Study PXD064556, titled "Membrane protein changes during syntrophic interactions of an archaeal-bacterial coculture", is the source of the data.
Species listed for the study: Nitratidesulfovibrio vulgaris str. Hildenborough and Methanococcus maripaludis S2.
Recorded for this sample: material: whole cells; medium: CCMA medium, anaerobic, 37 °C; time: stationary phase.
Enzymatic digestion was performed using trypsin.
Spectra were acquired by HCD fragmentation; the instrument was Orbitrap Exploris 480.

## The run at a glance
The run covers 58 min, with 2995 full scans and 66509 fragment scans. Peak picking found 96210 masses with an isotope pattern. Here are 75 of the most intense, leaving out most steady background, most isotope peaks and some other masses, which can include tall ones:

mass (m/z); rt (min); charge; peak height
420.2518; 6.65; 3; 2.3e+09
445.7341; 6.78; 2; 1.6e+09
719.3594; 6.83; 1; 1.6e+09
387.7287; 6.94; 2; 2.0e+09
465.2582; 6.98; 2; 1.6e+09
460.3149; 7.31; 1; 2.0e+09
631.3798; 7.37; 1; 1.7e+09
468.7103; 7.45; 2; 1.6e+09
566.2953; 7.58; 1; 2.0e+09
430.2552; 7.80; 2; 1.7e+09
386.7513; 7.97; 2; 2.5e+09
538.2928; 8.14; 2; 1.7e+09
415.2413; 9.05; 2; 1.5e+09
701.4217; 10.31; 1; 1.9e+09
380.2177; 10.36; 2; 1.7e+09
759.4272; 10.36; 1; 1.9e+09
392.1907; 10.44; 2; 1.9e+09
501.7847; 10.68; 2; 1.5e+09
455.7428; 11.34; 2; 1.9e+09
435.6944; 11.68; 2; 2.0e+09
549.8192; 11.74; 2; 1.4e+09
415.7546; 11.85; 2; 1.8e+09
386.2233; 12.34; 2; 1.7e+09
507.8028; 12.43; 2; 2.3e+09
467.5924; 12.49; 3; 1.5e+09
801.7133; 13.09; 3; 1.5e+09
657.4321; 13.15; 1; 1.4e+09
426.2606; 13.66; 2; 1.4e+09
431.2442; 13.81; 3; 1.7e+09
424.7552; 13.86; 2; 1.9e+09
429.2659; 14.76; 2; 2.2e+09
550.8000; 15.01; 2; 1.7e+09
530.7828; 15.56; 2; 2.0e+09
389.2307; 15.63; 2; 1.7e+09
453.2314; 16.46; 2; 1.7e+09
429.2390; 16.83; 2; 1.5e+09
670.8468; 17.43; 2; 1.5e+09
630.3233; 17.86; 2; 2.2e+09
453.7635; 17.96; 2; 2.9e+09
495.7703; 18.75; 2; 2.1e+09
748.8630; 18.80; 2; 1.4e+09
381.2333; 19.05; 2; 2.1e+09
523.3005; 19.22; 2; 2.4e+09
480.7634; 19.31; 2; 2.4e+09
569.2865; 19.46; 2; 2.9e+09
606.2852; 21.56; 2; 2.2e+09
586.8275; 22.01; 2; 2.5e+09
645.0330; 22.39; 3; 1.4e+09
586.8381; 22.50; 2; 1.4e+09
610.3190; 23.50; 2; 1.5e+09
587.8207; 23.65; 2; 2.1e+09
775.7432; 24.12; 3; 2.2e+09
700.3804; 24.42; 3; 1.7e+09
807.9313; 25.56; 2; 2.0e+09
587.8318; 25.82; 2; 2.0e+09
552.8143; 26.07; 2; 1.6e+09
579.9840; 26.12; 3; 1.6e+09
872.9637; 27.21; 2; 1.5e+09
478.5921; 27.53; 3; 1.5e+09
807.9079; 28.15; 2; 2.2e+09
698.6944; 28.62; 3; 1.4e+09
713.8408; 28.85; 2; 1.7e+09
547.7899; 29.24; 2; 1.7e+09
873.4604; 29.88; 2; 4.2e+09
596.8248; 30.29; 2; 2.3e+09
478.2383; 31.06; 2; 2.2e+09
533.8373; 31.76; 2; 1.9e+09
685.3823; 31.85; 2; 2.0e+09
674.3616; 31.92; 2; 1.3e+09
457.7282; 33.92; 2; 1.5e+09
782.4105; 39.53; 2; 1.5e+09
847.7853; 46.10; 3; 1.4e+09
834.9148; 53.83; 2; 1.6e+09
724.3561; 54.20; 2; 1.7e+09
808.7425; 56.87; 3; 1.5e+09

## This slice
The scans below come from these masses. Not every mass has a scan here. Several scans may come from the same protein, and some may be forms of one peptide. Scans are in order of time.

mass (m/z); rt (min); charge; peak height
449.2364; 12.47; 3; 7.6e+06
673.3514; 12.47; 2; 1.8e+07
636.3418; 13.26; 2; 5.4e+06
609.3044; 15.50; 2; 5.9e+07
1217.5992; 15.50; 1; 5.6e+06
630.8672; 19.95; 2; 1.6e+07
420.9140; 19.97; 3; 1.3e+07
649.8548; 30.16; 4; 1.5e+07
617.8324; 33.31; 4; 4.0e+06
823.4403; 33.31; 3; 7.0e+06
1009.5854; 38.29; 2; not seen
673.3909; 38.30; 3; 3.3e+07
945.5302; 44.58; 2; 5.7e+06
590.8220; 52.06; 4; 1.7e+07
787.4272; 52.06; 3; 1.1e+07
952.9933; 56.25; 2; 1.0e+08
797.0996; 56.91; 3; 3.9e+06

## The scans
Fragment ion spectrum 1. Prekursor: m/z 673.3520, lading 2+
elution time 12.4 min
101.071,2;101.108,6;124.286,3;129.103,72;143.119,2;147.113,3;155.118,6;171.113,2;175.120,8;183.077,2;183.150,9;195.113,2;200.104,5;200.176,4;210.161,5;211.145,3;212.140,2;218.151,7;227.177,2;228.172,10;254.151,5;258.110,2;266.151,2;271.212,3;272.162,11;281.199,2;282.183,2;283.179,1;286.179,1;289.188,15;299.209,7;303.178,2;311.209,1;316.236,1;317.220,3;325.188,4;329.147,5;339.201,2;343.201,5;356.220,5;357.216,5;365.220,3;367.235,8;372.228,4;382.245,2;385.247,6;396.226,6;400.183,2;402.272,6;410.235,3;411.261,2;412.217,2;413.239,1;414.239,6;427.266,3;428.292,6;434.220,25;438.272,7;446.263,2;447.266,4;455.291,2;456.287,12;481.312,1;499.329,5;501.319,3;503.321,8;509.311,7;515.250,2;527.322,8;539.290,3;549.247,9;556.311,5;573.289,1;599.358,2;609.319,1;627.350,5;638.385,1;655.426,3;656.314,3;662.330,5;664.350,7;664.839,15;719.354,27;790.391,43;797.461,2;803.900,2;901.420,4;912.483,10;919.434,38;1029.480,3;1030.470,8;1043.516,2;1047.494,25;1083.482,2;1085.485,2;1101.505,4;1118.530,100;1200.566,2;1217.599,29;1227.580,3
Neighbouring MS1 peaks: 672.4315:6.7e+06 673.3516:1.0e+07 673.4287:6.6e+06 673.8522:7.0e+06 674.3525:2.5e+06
Peak annotations: 101.071: immonium Q, 101.108: a(1), 143.119: int VA-CO, 171.113: int VA, 175.120: y(1), 200.104: int AQ, 200.176: a(2), 210.161: b(2)-H2O, 211.145: b(2)-NH3, 228.172: b(2), 258.110: int QE, 271.212: a(3), 281.199: b(3)-H2O, 282.183: b(3)-NH3, 299.209: b(3), 303.178: y(2), 329.147: int AQE, 400.183: int AQEA, 427.266: b(4), 434.220: y(3), 515.250: y(9)-H2O++, 539.290: b(5)-NH3, 549.247: y(4), 556.311: b(5), 627.350: b(6), 662.330: y(5), 664.350: p-H2O++, 664.839: p-NH3++, 719.354: y(6), 790.391: y(7), 797.461: b(8), 901.420: y(8)-H2O, 912.483: b(9), 919.434: y(8), 1029.480: y(9)-H2O, 1030.470: y(9)-NH3, 1043.516: b(10), 1047.494: y(9), 1101.505: y(10)-NH3, 1118.530: y(10), 1200.566: y(11)-NH3, 1217.599: y(11)
Candidates, best first:
1. KVAQEAGLDMQR: 0.99
Source protein: DSBA-like thioredoxin domain protein (DVU_0034, Q72G27, Nitratidesulfovibrio vulgaris)

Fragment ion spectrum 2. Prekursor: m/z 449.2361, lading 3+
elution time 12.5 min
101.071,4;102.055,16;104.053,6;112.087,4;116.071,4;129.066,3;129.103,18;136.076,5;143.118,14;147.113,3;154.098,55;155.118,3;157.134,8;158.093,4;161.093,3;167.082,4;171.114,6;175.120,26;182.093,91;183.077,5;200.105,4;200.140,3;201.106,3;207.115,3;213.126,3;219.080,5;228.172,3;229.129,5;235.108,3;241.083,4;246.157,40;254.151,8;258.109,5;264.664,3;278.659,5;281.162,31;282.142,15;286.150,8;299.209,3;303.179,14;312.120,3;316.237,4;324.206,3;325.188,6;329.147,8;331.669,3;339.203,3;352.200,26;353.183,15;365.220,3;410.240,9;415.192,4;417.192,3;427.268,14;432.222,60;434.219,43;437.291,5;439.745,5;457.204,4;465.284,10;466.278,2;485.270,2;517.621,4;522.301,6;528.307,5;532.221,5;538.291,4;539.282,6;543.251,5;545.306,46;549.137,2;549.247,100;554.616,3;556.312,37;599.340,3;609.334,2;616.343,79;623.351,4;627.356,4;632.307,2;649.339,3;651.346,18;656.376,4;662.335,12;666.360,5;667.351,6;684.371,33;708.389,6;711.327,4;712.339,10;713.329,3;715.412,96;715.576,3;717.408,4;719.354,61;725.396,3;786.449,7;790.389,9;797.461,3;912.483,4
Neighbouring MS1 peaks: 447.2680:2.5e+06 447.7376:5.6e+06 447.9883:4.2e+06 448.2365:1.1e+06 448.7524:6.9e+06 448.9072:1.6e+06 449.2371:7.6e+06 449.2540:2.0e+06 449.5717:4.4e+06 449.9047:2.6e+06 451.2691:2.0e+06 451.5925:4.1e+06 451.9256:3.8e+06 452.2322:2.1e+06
Same neutral mass as scan 1, at another charge and at about the same time. The peaks in common include scan 1's b(9), y(1), y(2), y(3), y(4), y(5), y(6) and y(7).
Peak annotations: 101.071: immonium Q, 102.055: immonium E, 104.053: immonium M, 112.087: immonium R-NH3, 158.093: y(1)-NH3, 175.120: y(1), 228.172: b(2), 258.109: int EAG, 278.659: b(5)++, 286.150: y(2)-NH3, 299.209: b(3), 303.179: y(2), 329.147: int AQE, 331.669: y(5)++, 410.240: b(4)-NH3, 417.192: y(3)-NH3, 427.268: b(4), 434.219: y(3), 532.221: y(4)-NH3, 539.282: b(5)-NH3, 549.247: y(4), 556.312: b(5), 609.334: b(6)-H2O, 656.376: a(7), 662.335: y(5), 666.360: b(7)-H2O, 667.351: b(7)-NH3, 684.371: b(7), 719.354: y(6), 790.389: y(7), 797.461: b(8), 912.483: b(9)
Candidates, best first:
1. KVAQEAGLDMQR: 0.99
Source protein: DSBA-like thioredoxin domain protein (DVU_0034, Q72G27, Nitratidesulfovibrio vulgaris)

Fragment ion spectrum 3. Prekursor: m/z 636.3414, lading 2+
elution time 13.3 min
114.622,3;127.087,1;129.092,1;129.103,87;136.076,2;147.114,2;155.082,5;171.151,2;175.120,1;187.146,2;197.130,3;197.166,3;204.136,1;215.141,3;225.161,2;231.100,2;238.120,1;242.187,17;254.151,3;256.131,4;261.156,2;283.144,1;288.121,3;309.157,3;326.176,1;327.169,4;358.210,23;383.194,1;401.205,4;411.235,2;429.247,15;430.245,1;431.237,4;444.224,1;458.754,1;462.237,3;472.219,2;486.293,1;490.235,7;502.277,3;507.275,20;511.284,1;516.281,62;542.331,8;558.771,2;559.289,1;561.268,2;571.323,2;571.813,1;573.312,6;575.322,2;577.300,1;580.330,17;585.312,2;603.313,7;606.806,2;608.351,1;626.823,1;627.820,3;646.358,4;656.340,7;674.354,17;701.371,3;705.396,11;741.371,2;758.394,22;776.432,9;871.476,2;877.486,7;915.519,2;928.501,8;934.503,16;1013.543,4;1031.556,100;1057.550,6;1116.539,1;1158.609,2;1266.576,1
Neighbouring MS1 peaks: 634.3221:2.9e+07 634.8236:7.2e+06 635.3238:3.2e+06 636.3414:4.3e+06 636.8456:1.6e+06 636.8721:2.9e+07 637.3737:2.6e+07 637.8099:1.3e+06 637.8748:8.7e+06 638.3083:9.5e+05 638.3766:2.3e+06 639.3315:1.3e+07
Peak annotations: 175.120: y(1), 187.146: a(2), 197.130: b(2)-H2O, 215.141: b(2), 326.176: b(3)-H2O, 383.194: b(4)-H2O, 401.205: b(4), 431.237: y(4), 502.277: y(5), 573.312: y(6), 627.820: p-NH3++, 701.371: y(7), 741.371: y(8)-NH3, 758.394: y(8), 871.476: y(9), 928.501: y(10), 1057.550: y(11)
Candidates, best first:
1. ITEGIGQAAGAQR: 0.90
Source protein: Methyl-accepting chemotaxis protein, putative (DVU_0018, Q72G42, Nitratidesulfovibrio vulgaris)
Apparently also in the isolation window: LKPGTAYIAPGGK, 2+, precursor 636.87. Ions: 147.114: y(1), 204.136: y(2), 242.187: b(2), 261.156: y(3), 358.210: y(4), 429.247: y(5), 542.331: y(6), 705.396: y(7), 776.432: y(8), 877.486: y(9), 934.503: y(10), 1031.556: y(11)

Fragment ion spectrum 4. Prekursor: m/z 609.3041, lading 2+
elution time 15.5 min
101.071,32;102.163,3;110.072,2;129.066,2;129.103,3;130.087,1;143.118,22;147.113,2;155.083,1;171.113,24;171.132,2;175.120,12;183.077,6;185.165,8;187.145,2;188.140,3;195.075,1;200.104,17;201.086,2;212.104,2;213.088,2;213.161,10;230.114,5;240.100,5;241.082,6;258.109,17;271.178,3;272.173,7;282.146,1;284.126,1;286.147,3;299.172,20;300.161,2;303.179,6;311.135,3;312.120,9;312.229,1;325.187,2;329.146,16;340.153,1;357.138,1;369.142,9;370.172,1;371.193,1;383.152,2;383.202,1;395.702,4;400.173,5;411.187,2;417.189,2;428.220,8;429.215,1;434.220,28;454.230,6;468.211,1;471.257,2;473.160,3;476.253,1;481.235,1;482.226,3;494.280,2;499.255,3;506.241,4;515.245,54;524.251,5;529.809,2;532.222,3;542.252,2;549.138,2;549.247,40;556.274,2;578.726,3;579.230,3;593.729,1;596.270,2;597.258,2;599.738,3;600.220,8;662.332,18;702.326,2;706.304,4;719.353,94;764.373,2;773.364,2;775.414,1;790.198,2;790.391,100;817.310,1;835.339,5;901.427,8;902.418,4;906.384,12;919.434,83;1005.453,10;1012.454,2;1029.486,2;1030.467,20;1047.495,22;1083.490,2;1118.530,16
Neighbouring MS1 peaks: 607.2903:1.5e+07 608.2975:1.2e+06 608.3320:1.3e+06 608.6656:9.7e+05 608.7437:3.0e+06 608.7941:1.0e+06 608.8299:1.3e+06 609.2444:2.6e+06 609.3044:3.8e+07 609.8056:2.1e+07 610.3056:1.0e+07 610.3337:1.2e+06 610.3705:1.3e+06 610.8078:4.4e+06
Compared with scan 2, this peptide measures about 128.09 Da lighter. Recurring here: that scan's y(1), y(2), y(3), y(4), y(5), y(6) and y(7). Moved by the same mass: that scan's b(3) to 171.113 (b(2) here), b(4) to 299.172 (b(3) here), b(5) to 428.220 (b(4) here), b(7) to 556.274 (b(6) here).
Peak annotations: 101.071: immonium Q, 129.066: int AG, 143.118: a(2), 171.113: b(2), 175.120: y(1), 183.077: int EA-H2O, 200.104: int AQ, 201.086: int EA, 230.114: int QE-CO, 240.100: int QE-H2O, 258.109: int QE, 271.178: a(3), 282.146: b(3)-NH3, 299.172: b(3), 303.179: y(2), 311.135: int AQE-H2O, 329.146: int AQE, 371.193: int EAGL, 395.702: y(7)++, 411.187: b(4)-NH3, 417.189: y(3)-NH3, 428.220: b(4), 434.220: y(3), 471.257: a(5), 482.226: b(5)-NH3, 499.255: b(5), 515.245: y(9)-H2O++, 524.251: y(9)++, 532.222: y(4)-NH3, 549.247: y(4), 556.274: b(6), 662.332: y(5), 702.326: y(6)-NH3, 719.353: y(6), 773.364: y(7)-NH3, 790.391: y(7), 901.427: y(8)-H2O, 919.434: y(8), 1029.486: y(9)-H2O, 1030.467: y(9)-NH3, 1047.495: y(9), 1118.530: y(10)
Candidates, best first:
1. VAQEAGLDMQR: 0.99
Source protein: DSBA-like thioredoxin domain protein (DVU_0034, Q72G27, Nitratidesulfovibrio vulgaris)

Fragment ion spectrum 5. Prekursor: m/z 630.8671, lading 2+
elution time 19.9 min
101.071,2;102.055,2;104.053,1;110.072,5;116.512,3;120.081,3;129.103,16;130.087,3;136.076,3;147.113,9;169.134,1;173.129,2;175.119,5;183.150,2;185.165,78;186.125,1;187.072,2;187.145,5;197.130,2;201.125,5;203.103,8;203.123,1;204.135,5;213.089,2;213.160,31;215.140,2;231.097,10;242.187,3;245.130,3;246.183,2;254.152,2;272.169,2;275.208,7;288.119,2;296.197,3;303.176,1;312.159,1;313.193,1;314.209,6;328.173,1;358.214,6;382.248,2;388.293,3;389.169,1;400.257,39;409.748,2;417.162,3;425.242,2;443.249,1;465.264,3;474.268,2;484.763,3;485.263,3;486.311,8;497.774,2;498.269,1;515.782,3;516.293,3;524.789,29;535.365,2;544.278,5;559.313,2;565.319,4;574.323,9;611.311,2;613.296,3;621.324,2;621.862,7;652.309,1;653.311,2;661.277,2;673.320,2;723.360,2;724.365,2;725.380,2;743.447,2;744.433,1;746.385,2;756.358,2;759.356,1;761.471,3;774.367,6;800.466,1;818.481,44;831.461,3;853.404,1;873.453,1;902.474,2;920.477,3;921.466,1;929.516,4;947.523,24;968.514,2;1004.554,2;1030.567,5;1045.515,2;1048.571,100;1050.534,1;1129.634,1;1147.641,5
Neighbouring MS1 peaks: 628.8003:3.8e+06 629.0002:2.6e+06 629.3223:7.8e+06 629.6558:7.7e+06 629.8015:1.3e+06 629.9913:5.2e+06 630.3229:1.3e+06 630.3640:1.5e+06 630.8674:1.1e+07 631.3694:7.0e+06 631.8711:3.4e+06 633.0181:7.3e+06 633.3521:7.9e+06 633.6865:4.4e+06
Peak annotations: 102.055: immonium E, 120.081: immonium F, 129.103: y(1)-H2O, 130.087: y(1)-NH3, 147.113: y(1), 173.129: int VT-CO, 185.165: a(2), 187.072: int EG, 201.125: int VT, 203.103: int TE-CO, 213.089: int TE-H2O, 213.160: b(2), 231.097: int TE, 242.187: int LK, 245.130: int PF, 275.208: y(2), 288.119: int TEG, 296.197: b(3)-H2O, 314.209: b(3), 358.214: int PFL, 388.293: y(3), 409.748: y(7)++, 417.162: int TEGE, 425.242: b(4)-H2O, 443.249: b(4), 465.264: y(8)-H2O++, 474.268: y(8)++, 486.311: int PFLK, 515.782: y(9)-H2O++, 524.789: y(9)++, 535.365: y(4), 565.319: y(10)-H2O++, 574.323: y(10)++, 611.311: b(6)-H2O, 621.862: p-H2O++, 743.447: y(6)-H2O, 744.433: y(6)-NH3, 800.466: y(7)-H2O, 818.481: y(7), 929.516: y(8)-H2O, 947.523: y(8), 968.514: b(9)-H2O, 1030.567: y(9)-H2O, 1048.571: y(9), 1129.634: y(10)-H2O, 1147.641: y(10)
Candidates, best first:
1. LVTEGEPFLKK: 0.99
Source protein: DSBA-like thioredoxin domain protein (DVU_0034, Q72G27, Nitratidesulfovibrio vulgaris)

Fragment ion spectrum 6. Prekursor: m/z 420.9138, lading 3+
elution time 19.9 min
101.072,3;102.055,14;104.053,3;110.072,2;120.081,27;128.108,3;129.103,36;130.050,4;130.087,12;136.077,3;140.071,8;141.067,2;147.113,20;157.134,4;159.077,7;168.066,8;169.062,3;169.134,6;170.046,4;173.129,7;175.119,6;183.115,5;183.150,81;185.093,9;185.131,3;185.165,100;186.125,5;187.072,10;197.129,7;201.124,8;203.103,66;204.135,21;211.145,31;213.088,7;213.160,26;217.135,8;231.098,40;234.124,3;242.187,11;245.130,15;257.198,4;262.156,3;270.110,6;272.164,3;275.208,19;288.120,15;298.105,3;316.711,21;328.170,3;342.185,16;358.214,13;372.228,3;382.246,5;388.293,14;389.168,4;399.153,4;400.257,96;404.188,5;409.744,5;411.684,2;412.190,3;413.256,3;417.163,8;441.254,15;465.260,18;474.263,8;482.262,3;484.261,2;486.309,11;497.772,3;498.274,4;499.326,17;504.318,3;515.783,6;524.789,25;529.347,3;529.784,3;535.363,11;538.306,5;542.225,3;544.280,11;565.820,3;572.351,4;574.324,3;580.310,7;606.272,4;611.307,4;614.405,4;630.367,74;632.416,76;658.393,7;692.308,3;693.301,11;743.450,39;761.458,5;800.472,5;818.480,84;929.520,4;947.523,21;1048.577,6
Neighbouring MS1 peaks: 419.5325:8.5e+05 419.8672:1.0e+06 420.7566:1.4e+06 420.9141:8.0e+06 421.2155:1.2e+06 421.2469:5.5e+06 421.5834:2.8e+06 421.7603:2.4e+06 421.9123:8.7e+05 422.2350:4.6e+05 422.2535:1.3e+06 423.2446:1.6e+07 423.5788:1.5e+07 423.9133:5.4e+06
The same neutral mass as scan 5, in a different charge state and at about the same time. Recurring here: that scan's y(4), y(7), y(7)++, y(8), y(8)++, y(9), y(9)++ and y(10)++.
Peak annotations: 102.055: immonium E, 120.081: immonium F, 129.103: y(1)-H2O, 130.087: y(1)-NH3, 147.113: y(1), 159.077: int EG-CO, 169.062: int EG-H2O, 173.129: int VT-CO, 183.115: int VT-H2O, 185.165: a(2), 187.072: int EG, 201.124: int VT, 203.103: int TE-CO, 213.088: int TE-H2O, 213.160: b(2), 217.135: int PF-CO, 231.098: int TE, 242.187: int LK, 245.130: int PF, 257.198: y(2)-H2O, 270.110: int TEG-H2O, 275.208: y(2), 288.120: int TEG, 316.711: y(5)++, 358.214: int PFL, 372.228: y(6)-H2O++, 388.293: y(3), 409.744: y(7)++, 417.163: int TEGE, 465.260: y(8)-H2O++, 474.263: y(8)++, 482.262: b(5)-H2O, 486.309: int PFLK, 515.783: y(9)-H2O++, 524.789: y(9)++, 535.363: y(4), 574.324: y(10)++, 611.307: b(6)-H2O, 632.416: y(5), 743.450: y(6)-H2O, 761.458: y(6), 800.472: y(7)-H2O, 818.480: y(7), 929.520: y(8)-H2O, 947.523: y(8), 1048.577: y(9)
Candidates, best first:
1. LVTEGEPFLKK: 0.99
Source protein: DSBA-like thioredoxin domain protein (DVU_0034, Q72G27, Nitratidesulfovibrio vulgaris)

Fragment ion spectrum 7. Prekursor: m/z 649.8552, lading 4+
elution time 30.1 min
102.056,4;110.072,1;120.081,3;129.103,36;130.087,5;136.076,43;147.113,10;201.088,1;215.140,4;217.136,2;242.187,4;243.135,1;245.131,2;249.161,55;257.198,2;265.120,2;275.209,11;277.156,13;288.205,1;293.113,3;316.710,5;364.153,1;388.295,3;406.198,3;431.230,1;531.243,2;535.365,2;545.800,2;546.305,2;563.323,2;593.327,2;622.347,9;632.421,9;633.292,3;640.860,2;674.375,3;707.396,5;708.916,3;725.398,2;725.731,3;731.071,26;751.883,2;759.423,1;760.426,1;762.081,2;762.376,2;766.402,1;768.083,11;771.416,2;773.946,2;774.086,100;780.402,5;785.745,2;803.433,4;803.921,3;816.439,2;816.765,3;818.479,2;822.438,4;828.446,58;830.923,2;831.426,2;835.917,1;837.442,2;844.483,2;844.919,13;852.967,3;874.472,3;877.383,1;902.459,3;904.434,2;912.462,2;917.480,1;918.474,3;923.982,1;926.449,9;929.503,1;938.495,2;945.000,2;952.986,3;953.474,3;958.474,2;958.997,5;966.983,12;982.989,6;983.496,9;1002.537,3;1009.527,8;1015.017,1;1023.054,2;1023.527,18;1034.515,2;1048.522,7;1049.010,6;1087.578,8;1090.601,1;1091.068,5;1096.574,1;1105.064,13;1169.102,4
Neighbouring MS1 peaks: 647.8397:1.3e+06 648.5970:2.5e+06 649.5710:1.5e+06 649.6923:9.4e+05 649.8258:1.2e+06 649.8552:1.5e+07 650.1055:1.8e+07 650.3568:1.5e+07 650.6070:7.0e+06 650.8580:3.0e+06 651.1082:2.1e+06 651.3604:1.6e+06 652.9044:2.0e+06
Compared with scan 5, the neutral mass is about 1335.67 Da heavier. Recurring here: scan 5's y(1), y(2), y(3), y(4) and y(7).
Peak annotations: 102.056: immonium E, 120.081: immonium F, 129.103: y(1)-H2O, 130.087: y(1)-NH3, 136.076: immonium Y, 147.113: y(1), 201.088: int EA, 217.136: int PF-CO, 242.187: int LK, 245.131: int PF, 249.161: a(2), 257.198: y(2)-H2O, 265.120: int YE-CO, 275.209: y(2), 277.156: b(2), 293.113: int YE, 316.710: y(5)++, 364.153: int YEA, 388.295: y(3), 406.198: b(3), 535.365: y(4), 563.323: y(14)+++, 622.347: y(11)-NH3++, 632.421: y(5), 674.375: y(17)+++, 707.396: y(18)+++, 708.916: y(12)++, 731.071: y(19)+++, 766.402: b(13)-NH3++, 774.086: y(20)+++, 816.439: b(14)-H2O++, 818.479: y(7), 828.446: y(21)+++, 844.483: y(14)++, 918.474: b(16)++, 929.503: y(8)-H2O, 982.989: b(17)++, 983.496: b(17)++ isotope, 1002.537: y(17)-NH3++, 1048.522: b(9)-NH3, 1087.578: y(19)-NH3++, 1105.064: b(19)++
Candidates, best first:
1. LYEAVFADRDRLVTEGEPFLKK: 0.99
Source protein: DSBA-like thioredoxin domain protein (DVU_0034, Q72G27, Nitratidesulfovibrio vulgaris)

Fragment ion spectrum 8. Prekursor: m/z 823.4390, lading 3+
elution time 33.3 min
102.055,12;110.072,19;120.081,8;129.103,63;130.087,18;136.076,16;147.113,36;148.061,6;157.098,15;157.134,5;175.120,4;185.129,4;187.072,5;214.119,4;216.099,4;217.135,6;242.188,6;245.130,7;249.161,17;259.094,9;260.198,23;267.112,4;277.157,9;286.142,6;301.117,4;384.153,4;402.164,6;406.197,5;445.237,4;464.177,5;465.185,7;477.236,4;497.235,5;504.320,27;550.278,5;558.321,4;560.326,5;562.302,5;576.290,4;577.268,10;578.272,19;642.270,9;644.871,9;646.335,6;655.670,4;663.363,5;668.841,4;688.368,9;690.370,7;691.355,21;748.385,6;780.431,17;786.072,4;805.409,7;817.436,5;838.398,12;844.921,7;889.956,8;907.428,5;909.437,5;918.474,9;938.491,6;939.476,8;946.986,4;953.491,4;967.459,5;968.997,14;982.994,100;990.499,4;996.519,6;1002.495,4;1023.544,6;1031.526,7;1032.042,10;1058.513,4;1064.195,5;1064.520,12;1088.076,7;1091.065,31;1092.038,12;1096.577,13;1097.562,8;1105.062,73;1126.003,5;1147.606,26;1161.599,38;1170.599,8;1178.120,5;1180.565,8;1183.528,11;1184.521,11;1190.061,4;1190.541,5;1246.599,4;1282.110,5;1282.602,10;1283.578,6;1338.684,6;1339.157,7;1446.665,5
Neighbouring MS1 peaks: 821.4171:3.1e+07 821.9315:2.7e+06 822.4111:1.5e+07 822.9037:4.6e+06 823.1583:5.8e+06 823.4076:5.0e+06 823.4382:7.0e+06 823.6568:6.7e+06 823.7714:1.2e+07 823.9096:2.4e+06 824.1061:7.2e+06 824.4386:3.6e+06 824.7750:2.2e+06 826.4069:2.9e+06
Compared with scan 7, this peptide measures about 128.10 Da lighter. Shared peaks include scan 7's b(2), b(3), b(16)++, b(17)++, b(19)++ and y(1). Moved by the same mass, divided by the ion's charge: scan 7's y(3) to 260.198 (y(2) here), y(5) to 504.320 (y(4) here), y(12)++ to 644.871 (y(11)++ here), y(14)++ to 780.431 (y(13)++ here), y(19)+++ to 688.368 (y(18)+++ here).
Peak annotations: 102.055: immonium E, 120.081: immonium F, 129.103: y(1)-H2O, 130.087: y(1)-NH3, 136.076: immonium Y, 147.113: y(1), 187.072: int AD, 217.135: int PF-CO, 242.188: y(2)-H2O, 245.130: int PF, 249.161: a(2), 260.198: y(2), 277.157: b(2), 406.197: b(3), 477.236: b(4), 504.320: y(4), 644.871: y(11)++, 668.841: b(11)++, 688.368: y(18)+++, 780.431: y(13)++, 817.436: p-H2O+++, 889.956: b(15)++, 909.437: b(8), 918.474: b(16)++, 938.491: y(16)-NH3++, 946.986: y(16)++, 982.994: b(17)++, 996.519: y(17)++, 1023.544: y(18)-NH3++, 1031.526: b(18)++, 1032.042: y(18)++, 1088.076: y(19)-NH3++, 1096.577: y(19)++, 1105.062: b(19)++, 1161.599: b(20)++, 1178.120: y(20)++, 1180.565: b(10)
Candidates, best first:
1. LYEAVFADRDRLVTEGEPFLK: 0.99
Source protein: DSBA-like thioredoxin domain protein (DVU_0034, Q72G27, Nitratidesulfovibrio vulgaris)

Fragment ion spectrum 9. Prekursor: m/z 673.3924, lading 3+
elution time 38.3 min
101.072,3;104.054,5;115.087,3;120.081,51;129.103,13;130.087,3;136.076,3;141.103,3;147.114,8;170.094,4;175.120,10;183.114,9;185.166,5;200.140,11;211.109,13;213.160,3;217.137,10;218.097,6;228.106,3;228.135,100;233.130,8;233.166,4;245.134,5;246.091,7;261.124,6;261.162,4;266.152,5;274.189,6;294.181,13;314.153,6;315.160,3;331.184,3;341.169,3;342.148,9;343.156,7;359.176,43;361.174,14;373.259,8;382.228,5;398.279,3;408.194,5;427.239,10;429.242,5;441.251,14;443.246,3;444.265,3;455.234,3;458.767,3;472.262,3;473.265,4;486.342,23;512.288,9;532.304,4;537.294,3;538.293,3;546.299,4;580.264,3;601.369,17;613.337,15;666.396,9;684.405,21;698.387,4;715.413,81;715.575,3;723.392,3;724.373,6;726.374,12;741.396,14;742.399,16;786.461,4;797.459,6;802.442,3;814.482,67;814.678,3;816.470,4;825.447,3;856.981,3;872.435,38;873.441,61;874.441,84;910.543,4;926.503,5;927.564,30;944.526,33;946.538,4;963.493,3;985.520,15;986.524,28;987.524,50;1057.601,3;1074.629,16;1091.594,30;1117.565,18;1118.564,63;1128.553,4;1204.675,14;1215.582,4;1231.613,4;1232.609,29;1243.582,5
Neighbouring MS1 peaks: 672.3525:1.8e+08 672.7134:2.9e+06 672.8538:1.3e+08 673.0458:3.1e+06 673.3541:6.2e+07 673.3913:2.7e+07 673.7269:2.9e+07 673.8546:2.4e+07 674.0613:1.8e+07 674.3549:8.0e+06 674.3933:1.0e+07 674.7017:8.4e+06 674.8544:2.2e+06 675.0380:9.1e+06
Peak annotations: 101.072: immonium Q, 120.081: immonium F, 136.076: immonium Y, 141.103: b(3)-H2O++, 175.120: y(1), 274.189: y(2), 373.259: y(3), 382.228: b(8)-H2O++, 398.279: b(4), 408.194: int PYF, 486.342: y(4), 537.294: b(10)-H2O++, 546.299: b(10)++, 601.369: y(5), 666.396: b(7)-H2O, 684.405: b(7), 698.387: y(6)-NH3, 715.413: y(6), 797.459: y(7)-NH3, 814.482: y(7), 910.543: y(8)-NH3, 927.564: y(8), 944.526: b(9), 1057.601: y(9)-NH3, 1074.629: y(9), 1091.594: b(10), 1204.675: b(11)
Candidates, best first:
1. KLGVQGTPYFLVNDLVVR: 0.99
Source protein: DSBA-like thioredoxin domain protein (DVU_0034, Q72G27, Nitratidesulfovibrio vulgaris)
Apparently also in the isolation window: INMIMQTAFFK, 2+, precursor 672.35. Ions: 147.114: y(1), 228.135: b(2), 294.181: y(2), 359.176: b(3), 441.251: y(3), 472.262: b(4), 512.288: y(4), 613.337: y(5), 741.396: y(6), 872.435: y(7), 985.520: y(8)

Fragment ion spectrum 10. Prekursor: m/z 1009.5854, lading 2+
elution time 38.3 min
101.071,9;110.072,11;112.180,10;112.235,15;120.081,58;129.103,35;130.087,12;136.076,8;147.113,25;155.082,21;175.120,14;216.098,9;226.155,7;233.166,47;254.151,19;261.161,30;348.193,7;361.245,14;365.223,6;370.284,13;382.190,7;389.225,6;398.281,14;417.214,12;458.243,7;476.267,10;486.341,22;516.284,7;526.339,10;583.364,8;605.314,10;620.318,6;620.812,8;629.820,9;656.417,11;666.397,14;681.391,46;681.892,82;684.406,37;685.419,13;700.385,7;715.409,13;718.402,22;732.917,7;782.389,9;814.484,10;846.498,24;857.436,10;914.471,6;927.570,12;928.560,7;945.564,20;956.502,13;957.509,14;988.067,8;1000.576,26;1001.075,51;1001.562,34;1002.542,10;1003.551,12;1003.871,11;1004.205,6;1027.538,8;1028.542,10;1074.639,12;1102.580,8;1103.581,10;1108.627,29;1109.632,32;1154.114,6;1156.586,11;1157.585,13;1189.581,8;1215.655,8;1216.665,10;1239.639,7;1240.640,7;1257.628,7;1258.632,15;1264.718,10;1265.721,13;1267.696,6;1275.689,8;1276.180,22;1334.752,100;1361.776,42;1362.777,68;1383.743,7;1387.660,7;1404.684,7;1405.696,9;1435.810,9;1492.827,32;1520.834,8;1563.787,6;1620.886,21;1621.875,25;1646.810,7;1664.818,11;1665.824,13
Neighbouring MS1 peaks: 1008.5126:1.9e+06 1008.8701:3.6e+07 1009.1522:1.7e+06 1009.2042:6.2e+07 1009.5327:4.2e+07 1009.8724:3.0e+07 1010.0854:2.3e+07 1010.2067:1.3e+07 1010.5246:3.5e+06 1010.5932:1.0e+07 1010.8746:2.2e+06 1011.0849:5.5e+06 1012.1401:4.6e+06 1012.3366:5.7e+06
Same neutral mass as scan 9, at another charge and at about the same time. Recurring here: scan 9's b(4), b(7), y(1), y(4), y(6), y(7), y(8) and y(9).
Peak annotations: 101.071: immonium Q, 120.081: immonium F, 136.076: immonium Y, 175.120: y(1), 370.284: a(4), 398.281: b(4), 486.341: y(4), 526.339: b(5), 583.364: b(6), 656.417: a(7), 666.397: b(7)-H2O, 684.406: b(7), 700.385: b(13)-H2O++, 715.409: y(6), 718.402: y(12)++, 814.484: y(7), 927.570: y(8), 1000.576: p-H2O++, 1001.075: p-NH3++, 1074.639: y(9), 1334.752: y(11), 1435.810: y(12), 1492.827: y(13), 1620.886: y(14)
Candidates, best first:
1. KLGVQGTPYFLVNDLVVR: 0.99
Source protein: DSBA-like thioredoxin domain protein (DVU_0034, Q72G27, Nitratidesulfovibrio vulgaris)
Apparently also in the isolation window: FLSQPFHVAETFTGTPGVYVKLEDTIK, 3+, precursor 1008.87. Ions: 147.113: y(1), 261.161: b(2), 348.193: b(3), 361.245: y(3), 605.314: y(5), 846.498: y(7), 857.436: b(7), 945.564: y(8), 956.502: b(8), 1027.538: b(9), 1108.627: y(9), 1156.586: b(10), 1257.628: b(11), 1264.718: y(11), 1361.776: y(12)

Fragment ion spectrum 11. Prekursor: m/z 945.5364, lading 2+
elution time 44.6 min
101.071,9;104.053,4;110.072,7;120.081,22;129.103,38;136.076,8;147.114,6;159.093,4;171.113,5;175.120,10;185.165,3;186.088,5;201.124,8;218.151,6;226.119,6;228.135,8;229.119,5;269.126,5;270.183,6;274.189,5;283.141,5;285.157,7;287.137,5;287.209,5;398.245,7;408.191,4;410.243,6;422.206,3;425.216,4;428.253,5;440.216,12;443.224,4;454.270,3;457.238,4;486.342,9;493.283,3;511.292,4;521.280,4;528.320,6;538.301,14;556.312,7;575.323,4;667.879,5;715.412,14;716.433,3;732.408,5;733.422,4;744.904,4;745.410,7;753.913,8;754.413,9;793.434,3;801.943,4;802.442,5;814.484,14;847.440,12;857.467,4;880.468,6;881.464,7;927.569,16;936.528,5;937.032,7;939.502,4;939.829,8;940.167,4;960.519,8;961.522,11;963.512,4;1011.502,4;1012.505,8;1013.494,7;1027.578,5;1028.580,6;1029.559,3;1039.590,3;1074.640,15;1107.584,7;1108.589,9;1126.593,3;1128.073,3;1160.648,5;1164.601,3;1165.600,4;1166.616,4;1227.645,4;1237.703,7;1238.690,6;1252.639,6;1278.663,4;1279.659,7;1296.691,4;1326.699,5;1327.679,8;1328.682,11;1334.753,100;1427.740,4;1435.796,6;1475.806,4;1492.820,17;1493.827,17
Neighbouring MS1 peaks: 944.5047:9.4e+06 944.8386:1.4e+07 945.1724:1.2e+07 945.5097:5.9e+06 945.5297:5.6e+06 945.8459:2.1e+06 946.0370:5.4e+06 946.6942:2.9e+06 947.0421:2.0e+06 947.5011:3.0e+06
Compared with scan 9, the neutral mass is about 128.10 Da lighter. Shared peaks include scan 9's y(1), y(2), y(4), y(6), y(7), y(8) and y(9). Moved by the same mass: scan 9's b(4) to 270.183 (b(3) here), b(7) to 556.312 (b(6) here), b(10) to 963.512 (b(9) here).
Peak annotations: 101.071: immonium Q, 120.081: immonium F, 136.076: immonium Y, 171.113: b(2), 175.120: y(1), 186.088: int QG, 201.124: int DL-CO, 228.135: int VQ, 229.119: int DL, 269.126: int QGT-H2O, 270.183: b(3), 274.189: y(2), 285.157: int GVQ, 287.137: int QGT, 398.245: b(4), 408.191: int PYF, 486.342: y(4), 521.280: int PYFL, 528.320: a(6), 538.301: b(6)-H2O, 556.312: b(6), 667.879: y(11)++, 715.412: y(6), 801.943: y(14)-H2O++, 802.442: y(14)-NH3++, 814.484: y(7), 880.468: y(16)-NH3++, 927.569: y(8), 936.528: p-H2O++, 937.032: p-NH3++, 963.512: b(9), 1074.640: y(9), 1237.703: y(10), 1334.753: y(11), 1435.796: y(12), 1475.806: y(13)-NH3, 1492.820: y(13), 1493.827: y(13) isotope
Candidates, best first:
1. LGVQGTPYFLVNDLVVR: 0.99
Source protein: DSBA-like thioredoxin domain protein (DVU_0034, Q72G27, Nitratidesulfovibrio vulgaris)
Apparently also in the isolation window: RLAYLDDIFGNKVTTLMSNSFNIAK, 3+, precursor 944.50. Ions: 147.114: y(1), 218.151: y(2), 732.408: b(6), 847.440: b(7), 960.519: b(8), 1011.502: y(9), 1107.584: b(9), 1278.663: b(11)

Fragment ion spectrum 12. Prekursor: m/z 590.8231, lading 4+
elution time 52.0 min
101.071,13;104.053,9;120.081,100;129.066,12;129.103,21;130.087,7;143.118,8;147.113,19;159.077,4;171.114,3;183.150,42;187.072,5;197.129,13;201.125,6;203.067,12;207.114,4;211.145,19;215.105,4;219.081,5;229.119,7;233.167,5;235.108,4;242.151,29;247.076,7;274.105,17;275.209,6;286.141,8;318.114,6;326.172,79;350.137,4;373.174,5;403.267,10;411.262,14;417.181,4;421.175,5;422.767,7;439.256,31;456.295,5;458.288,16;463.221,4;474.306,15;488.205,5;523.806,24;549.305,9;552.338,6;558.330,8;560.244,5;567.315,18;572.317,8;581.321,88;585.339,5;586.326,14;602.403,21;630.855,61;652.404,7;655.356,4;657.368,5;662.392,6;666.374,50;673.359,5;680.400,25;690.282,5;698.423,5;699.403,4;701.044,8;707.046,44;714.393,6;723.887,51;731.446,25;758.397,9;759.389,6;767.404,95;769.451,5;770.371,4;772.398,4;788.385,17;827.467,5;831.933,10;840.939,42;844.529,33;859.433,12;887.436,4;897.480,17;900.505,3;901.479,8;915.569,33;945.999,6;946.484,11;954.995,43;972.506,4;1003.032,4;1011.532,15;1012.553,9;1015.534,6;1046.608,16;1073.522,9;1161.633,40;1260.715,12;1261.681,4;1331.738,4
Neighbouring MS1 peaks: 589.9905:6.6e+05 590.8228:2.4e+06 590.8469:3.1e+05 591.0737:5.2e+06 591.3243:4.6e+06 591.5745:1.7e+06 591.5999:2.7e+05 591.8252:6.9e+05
Peak annotations: 101.071: a(2), 104.053: immonium M, 120.081: immonium F, 129.066: b(2), 129.103: y(1)-H2O, 130.087: y(1)-NH3, 143.118: int AV-CO, 147.113: y(1), 159.077: int DA-CO, 171.114: int AV, 183.150: int LP-CO, 187.072: int DA, 201.125: int LD-CO, 203.067: int SD, 207.114: int FS-CO, 211.145: int LP, 215.105: int VD, 219.081: int DM-CO, 229.119: int LD, 235.108: int FS, 242.151: b(3), 247.076: int DM, 274.105: int SDA, 275.209: y(2), 286.141: int DAV, 318.114: int DMA, 326.172: int PLD, 350.137: int FSD, 373.174: int SDAV, 403.267: y(4), 417.181: int AVDM, 421.175: int FSDA, 422.767: y(8)++, 439.256: int LPLD, 458.288: y(9)++, 463.221: int DLFS, 474.306: y(5), 523.806: y(10)++, 549.305: b(6)-H2O, 567.315: b(6), 572.317: y(11)-H2O++, 581.321: y(11)++, 586.326: int PLDLF, 602.403: y(6), 630.855: y(12)++, 652.404: a(7), 657.368: y(13)-H2O++, 662.392: b(7)-H2O, 666.374: y(13)++, 673.359: int PLDLFS, 680.400: b(7), 707.046: y(20)+++, 723.887: y(14)++, 731.446: y(7), 758.397: y(15)-H2O++, 767.404: y(15)++, 827.467: b(8), 831.933: y(16)-H2O++, 840.939: y(16)++, 844.529: y(8), 897.480: y(17)++, 915.569: y(9), 946.484: y(18)-NH3++, 954.995: y(18)++, 1003.032: y(19)-NH3++, 1011.532: y(19)++, 1046.608: y(10), 1161.633: y(11), 1260.715: y(12), 1331.738: y(13)
Candidates, best first:
1. GALPLDLFSDAVDMALEKAGAKK: 0.99
Source protein: DSBA-like thioredoxin domain protein (DVU_0034, Q72G27, Nitratidesulfovibrio vulgaris)

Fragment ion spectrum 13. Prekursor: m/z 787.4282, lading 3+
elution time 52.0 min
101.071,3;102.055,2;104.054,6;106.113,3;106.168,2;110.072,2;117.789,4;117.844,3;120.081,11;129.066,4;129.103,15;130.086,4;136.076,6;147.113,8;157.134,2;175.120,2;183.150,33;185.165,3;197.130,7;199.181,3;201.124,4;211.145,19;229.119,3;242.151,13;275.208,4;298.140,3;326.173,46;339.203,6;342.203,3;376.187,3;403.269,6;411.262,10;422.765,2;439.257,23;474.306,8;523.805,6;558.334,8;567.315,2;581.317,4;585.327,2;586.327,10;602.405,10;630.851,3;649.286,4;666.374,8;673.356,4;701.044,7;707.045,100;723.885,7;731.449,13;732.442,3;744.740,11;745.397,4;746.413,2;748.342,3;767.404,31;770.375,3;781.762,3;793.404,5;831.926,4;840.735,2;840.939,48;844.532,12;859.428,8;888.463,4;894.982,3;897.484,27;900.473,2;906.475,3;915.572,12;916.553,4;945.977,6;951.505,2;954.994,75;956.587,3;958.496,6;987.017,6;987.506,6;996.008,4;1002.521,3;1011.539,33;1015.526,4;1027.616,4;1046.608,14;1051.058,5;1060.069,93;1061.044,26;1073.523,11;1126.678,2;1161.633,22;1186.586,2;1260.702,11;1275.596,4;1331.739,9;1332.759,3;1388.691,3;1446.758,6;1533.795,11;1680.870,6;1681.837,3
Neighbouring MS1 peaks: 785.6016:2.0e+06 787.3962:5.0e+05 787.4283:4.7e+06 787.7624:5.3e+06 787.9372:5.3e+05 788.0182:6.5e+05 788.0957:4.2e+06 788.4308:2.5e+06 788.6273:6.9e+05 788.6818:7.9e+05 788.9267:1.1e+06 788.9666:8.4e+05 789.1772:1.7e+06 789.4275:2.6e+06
The same neutral mass as scan 12, in a different charge state and at about the same time. The peaks in common include scan 12's y(13)++, y(14)++, y(15)++, y(16)++, y(17)++, y(18)++, y(19)++ and y(20)+++.
Peak annotations: 101.071: a(2), 102.055: immonium E, 104.054: immonium M, 120.081: immonium F, 129.066: b(2), 129.103: y(1)-H2O, 130.086: y(1)-NH3, 147.113: y(1), 183.150: int LP-CO, 201.124: int LD-CO, 211.145: int LP, 229.119: int LD, 242.151: b(3), 275.208: y(2), 326.173: int PLD, 339.203: b(4), 342.203: int LDL, 376.187: int DLF, 403.269: y(4), 422.765: y(8)++, 439.257: int LPLD, 474.306: y(5), 523.805: y(10)++, 567.315: b(6), 581.317: y(11)++, 586.327: int PLDLF, 602.405: y(6), 630.851: y(12)++, 666.374: y(13)++, 673.356: int PLDLFS, 707.045: y(20)+++, 723.885: y(14)++, 731.449: y(7), 744.740: y(21)+++, 767.404: y(15)++, 781.762: p-NH3+++, 831.926: y(16)-H2O++, 840.939: y(16)++, 844.532: y(8), 888.463: y(17)-H2O++, 897.484: y(17)++, 915.572: y(9), 945.977: y(18)-H2O++, 954.994: y(18)++, 1002.521: y(19)-H2O++, 1011.539: y(19)++, 1046.608: y(10), 1051.058: y(20)-H2O++, 1060.069: y(20)++, 1161.633: y(11), 1260.702: y(12), 1331.739: y(13), 1446.758: y(14), 1533.795: y(15), 1680.870: y(16)
Candidates, best first:
1. GALPLDLFSDAVDMALEKAGAKK: 0.99
Source protein: DSBA-like thioredoxin domain protein (DVU_0034, Q72G27, Nitratidesulfovibrio vulgaris)

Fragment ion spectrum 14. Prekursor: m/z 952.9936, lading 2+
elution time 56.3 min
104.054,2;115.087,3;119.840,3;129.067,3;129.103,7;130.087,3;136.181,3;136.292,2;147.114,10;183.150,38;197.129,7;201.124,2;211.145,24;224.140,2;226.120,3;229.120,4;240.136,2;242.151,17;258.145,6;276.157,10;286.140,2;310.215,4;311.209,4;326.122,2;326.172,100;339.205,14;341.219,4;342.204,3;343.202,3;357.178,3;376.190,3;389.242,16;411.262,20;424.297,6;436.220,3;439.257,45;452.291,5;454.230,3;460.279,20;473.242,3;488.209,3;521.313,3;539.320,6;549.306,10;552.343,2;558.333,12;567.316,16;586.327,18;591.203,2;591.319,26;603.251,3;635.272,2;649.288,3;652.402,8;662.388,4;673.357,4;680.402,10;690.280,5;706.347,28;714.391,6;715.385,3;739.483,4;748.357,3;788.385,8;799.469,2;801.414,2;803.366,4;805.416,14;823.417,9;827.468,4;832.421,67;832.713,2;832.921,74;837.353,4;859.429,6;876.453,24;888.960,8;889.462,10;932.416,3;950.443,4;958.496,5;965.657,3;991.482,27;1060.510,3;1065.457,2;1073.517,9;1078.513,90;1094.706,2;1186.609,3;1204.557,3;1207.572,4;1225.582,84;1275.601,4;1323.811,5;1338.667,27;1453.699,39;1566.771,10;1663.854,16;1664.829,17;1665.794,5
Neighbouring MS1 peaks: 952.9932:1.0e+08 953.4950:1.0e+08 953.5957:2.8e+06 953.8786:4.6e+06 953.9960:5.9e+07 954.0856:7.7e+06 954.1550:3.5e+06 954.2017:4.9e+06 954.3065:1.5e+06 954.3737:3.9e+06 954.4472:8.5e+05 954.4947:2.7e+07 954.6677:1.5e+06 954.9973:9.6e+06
Against scan 13, this peptide measures about 455.29 Da lighter. Shared peaks include scan 13's b(2), b(3), b(4), b(6) and y(1). Shifted by that mass: that scan's y(7) to 276.157 (y(2) here), y(8) to 389.242 (y(3) here), y(9) to 460.279 (y(4) here), y(10) to 591.319 (y(5) here), y(11) to 706.347 (y(6) here).
Peak annotations: 104.054: immonium M, 129.067: b(2), 129.103: y(1)-H2O, 130.087: y(1)-NH3, 147.114: y(1), 183.150: int LP-CO, 201.124: int LD-CO, 211.145: int LP, 224.140: b(3)-H2O, 229.120: int LD, 242.151: b(3), 258.145: y(2)-H2O, 276.157: y(2), 286.140: int DAV, 311.209: a(4), 326.172: int PLD, 339.205: b(4), 342.204: int LDL, 376.190: int DLF, 389.242: y(3), 424.297: a(5), 439.257: int LPLD, 452.291: b(5), 460.279: y(4), 539.320: a(6), 549.306: b(6)-H2O, 567.316: b(6), 586.327: int PLDLF, 591.319: y(5), 652.402: a(7), 662.388: b(7)-H2O, 673.357: int PLDLFS, 680.402: b(7), 706.347: y(6), 788.385: y(7)-NH3, 799.469: a(8), 805.416: y(7), 823.417: y(15)-H2O++, 827.468: b(8), 832.421: y(15)++, 832.921: y(15)++ isotope, 859.429: y(8)-NH3, 876.453: y(8), 888.960: y(16)++, 889.462: y(16)++ isotope, 991.482: y(9), 1060.510: y(10)-H2O, 1078.513: y(10), 1207.572: y(11)-H2O, 1225.582: y(11), 1338.667: y(12), 1453.699: y(13), 1566.771: y(14)
Candidates, best first:
1. GALPLDLFSDAVDMALEK: 0.99
Source protein: DSBA-like thioredoxin domain protein (DVU_0034, Q72G27, Nitratidesulfovibrio vulgaris)

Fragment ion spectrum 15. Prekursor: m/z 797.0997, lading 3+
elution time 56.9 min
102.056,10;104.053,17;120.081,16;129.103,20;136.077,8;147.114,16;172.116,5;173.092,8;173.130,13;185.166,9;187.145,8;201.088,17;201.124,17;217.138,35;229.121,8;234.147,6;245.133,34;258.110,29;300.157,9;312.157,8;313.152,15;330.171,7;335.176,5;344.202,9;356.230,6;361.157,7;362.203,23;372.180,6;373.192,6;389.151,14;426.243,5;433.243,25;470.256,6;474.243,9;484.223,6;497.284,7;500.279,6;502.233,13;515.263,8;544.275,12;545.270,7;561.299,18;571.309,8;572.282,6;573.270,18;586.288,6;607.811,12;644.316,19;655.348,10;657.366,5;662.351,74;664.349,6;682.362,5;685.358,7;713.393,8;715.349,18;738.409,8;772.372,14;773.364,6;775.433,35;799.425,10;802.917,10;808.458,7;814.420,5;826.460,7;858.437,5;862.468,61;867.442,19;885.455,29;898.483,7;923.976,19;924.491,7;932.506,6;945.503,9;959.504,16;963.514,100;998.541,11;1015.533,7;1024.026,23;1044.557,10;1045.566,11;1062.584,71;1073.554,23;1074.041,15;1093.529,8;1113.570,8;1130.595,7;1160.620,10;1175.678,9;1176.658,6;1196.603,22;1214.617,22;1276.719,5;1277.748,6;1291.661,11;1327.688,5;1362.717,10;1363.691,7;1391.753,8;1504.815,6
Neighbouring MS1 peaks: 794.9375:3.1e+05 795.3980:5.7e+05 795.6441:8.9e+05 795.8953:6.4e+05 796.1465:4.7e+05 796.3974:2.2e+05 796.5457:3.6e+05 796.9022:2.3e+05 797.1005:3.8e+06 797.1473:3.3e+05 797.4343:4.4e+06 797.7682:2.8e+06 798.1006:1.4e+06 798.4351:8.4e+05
Peak annotations: 102.056: immonium E, 104.053: immonium M, 129.103: y(1)-H2O, 147.114: y(1), 173.092: a(2), 173.130: int VT-CO, 201.088: b(2), 201.124: int VT, 217.138: int ML-CO, 229.121: int LD, 245.133: int ML, 258.110: b(3), 361.157: a(4), 362.203: y(3), 373.192: int GMLA, 389.151: b(4), 433.243: y(4), 474.243: a(5), 484.223: b(5)-H2O, 502.233: b(5), 544.275: y(5)-NH3, 561.299: y(5), 573.270: b(6), 644.316: b(7), 662.351: y(6), 715.349: b(8), 772.372: b(9), 775.433: y(7), 862.468: y(8), 867.442: b(10)-H2O, 885.455: b(10), 945.503: y(9)-H2O, 963.514: y(9), 998.541: b(11), 1045.566: y(10)-NH3, 1062.584: y(10), 1113.570: b(12), 1175.678: y(11), 1196.603: b(13)-H2O, 1214.617: b(13), 1276.719: y(12), 1327.688: b(14), 1391.753: y(13), 1504.815: y(14)
Candidates, best first:
1. AEGMLAAAGILDTIVTSLTQASQK: 0.99
Source protein: Methyl-accepting chemotaxis protein, putative (DVU_0018, Q72G42, Nitratidesulfovibrio vulgaris)

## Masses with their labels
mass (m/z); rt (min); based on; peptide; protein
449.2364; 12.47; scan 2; KVAQEAGLDMQR; DSBA-like thioredoxin domain protein (Q72G27)
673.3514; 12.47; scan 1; KVAQEAGLDMQR; DSBA-like thioredoxin domain protein (Q72G27)
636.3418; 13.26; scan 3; ITEGIGQAAGAQR; Methyl-accepting chemotaxis protein, putative (Q72G42)
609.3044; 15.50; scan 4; VAQEAGLDMQR; DSBA-like thioredoxin domain protein (Q72G27)
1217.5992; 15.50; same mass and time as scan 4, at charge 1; VAQEAGLDMQR; DSBA-like thioredoxin domain protein (Q72G27)
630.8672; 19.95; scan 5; LVTEGEPFLKK; DSBA-like thioredoxin domain protein (Q72G27)
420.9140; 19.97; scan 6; LVTEGEPFLKK; DSBA-like thioredoxin domain protein (Q72G27)
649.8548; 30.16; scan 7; LYEAVFADRDRLVTEGEPFLKK; DSBA-like thioredoxin domain protein (Q72G27)
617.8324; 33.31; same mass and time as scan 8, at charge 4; LYEAVFADRDRLVTEGEPFLK; DSBA-like thioredoxin domain protein (Q72G27)
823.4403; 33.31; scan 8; LYEAVFADRDRLVTEGEPFLK; DSBA-like thioredoxin domain protein (Q72G27)
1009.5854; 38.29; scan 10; KLGVQGTPYFLVNDLVVR; DSBA-like thioredoxin domain protein (Q72G27)
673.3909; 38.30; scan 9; KLGVQGTPYFLVNDLVVR; DSBA-like thioredoxin domain protein (Q72G27)
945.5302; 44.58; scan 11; LGVQGTPYFLVNDLVVR; DSBA-like thioredoxin domain protein (Q72G27)
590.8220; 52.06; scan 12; GALPLDLFSDAVDMALEKAGAKK; DSBA-like thioredoxin domain protein (Q72G27)
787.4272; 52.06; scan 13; GALPLDLFSDAVDMALEKAGAKK; DSBA-like thioredoxin domain protein (Q72G27)
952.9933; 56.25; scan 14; GALPLDLFSDAVDMALEK; DSBA-like thioredoxin domain protein (Q72G27)
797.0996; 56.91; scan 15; AEGMLAAAGILDTIVTSLTQASQK; Methyl-accepting chemotaxis protein, putative (Q72G42)

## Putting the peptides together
- Scans 1, 2, 4, 5, 6, 7, 8, 9, 10, 11, 12, 13 and 14: 9 peptides of DSBA-like thioredoxin domain protein (DVU_0034, Q72G27, Nitratidesulfovibrio vulgaris). These scans cover residues 166-198 and 221-261 of its 261 residues.
- Scans 3 and 15: 2 peptides of Methyl-accepting chemotaxis protein, putative (DVU_0018, Q72G42, Nitratidesulfovibrio vulgaris). These scans cover residues 461-484 and 716-728 of its 749 residues.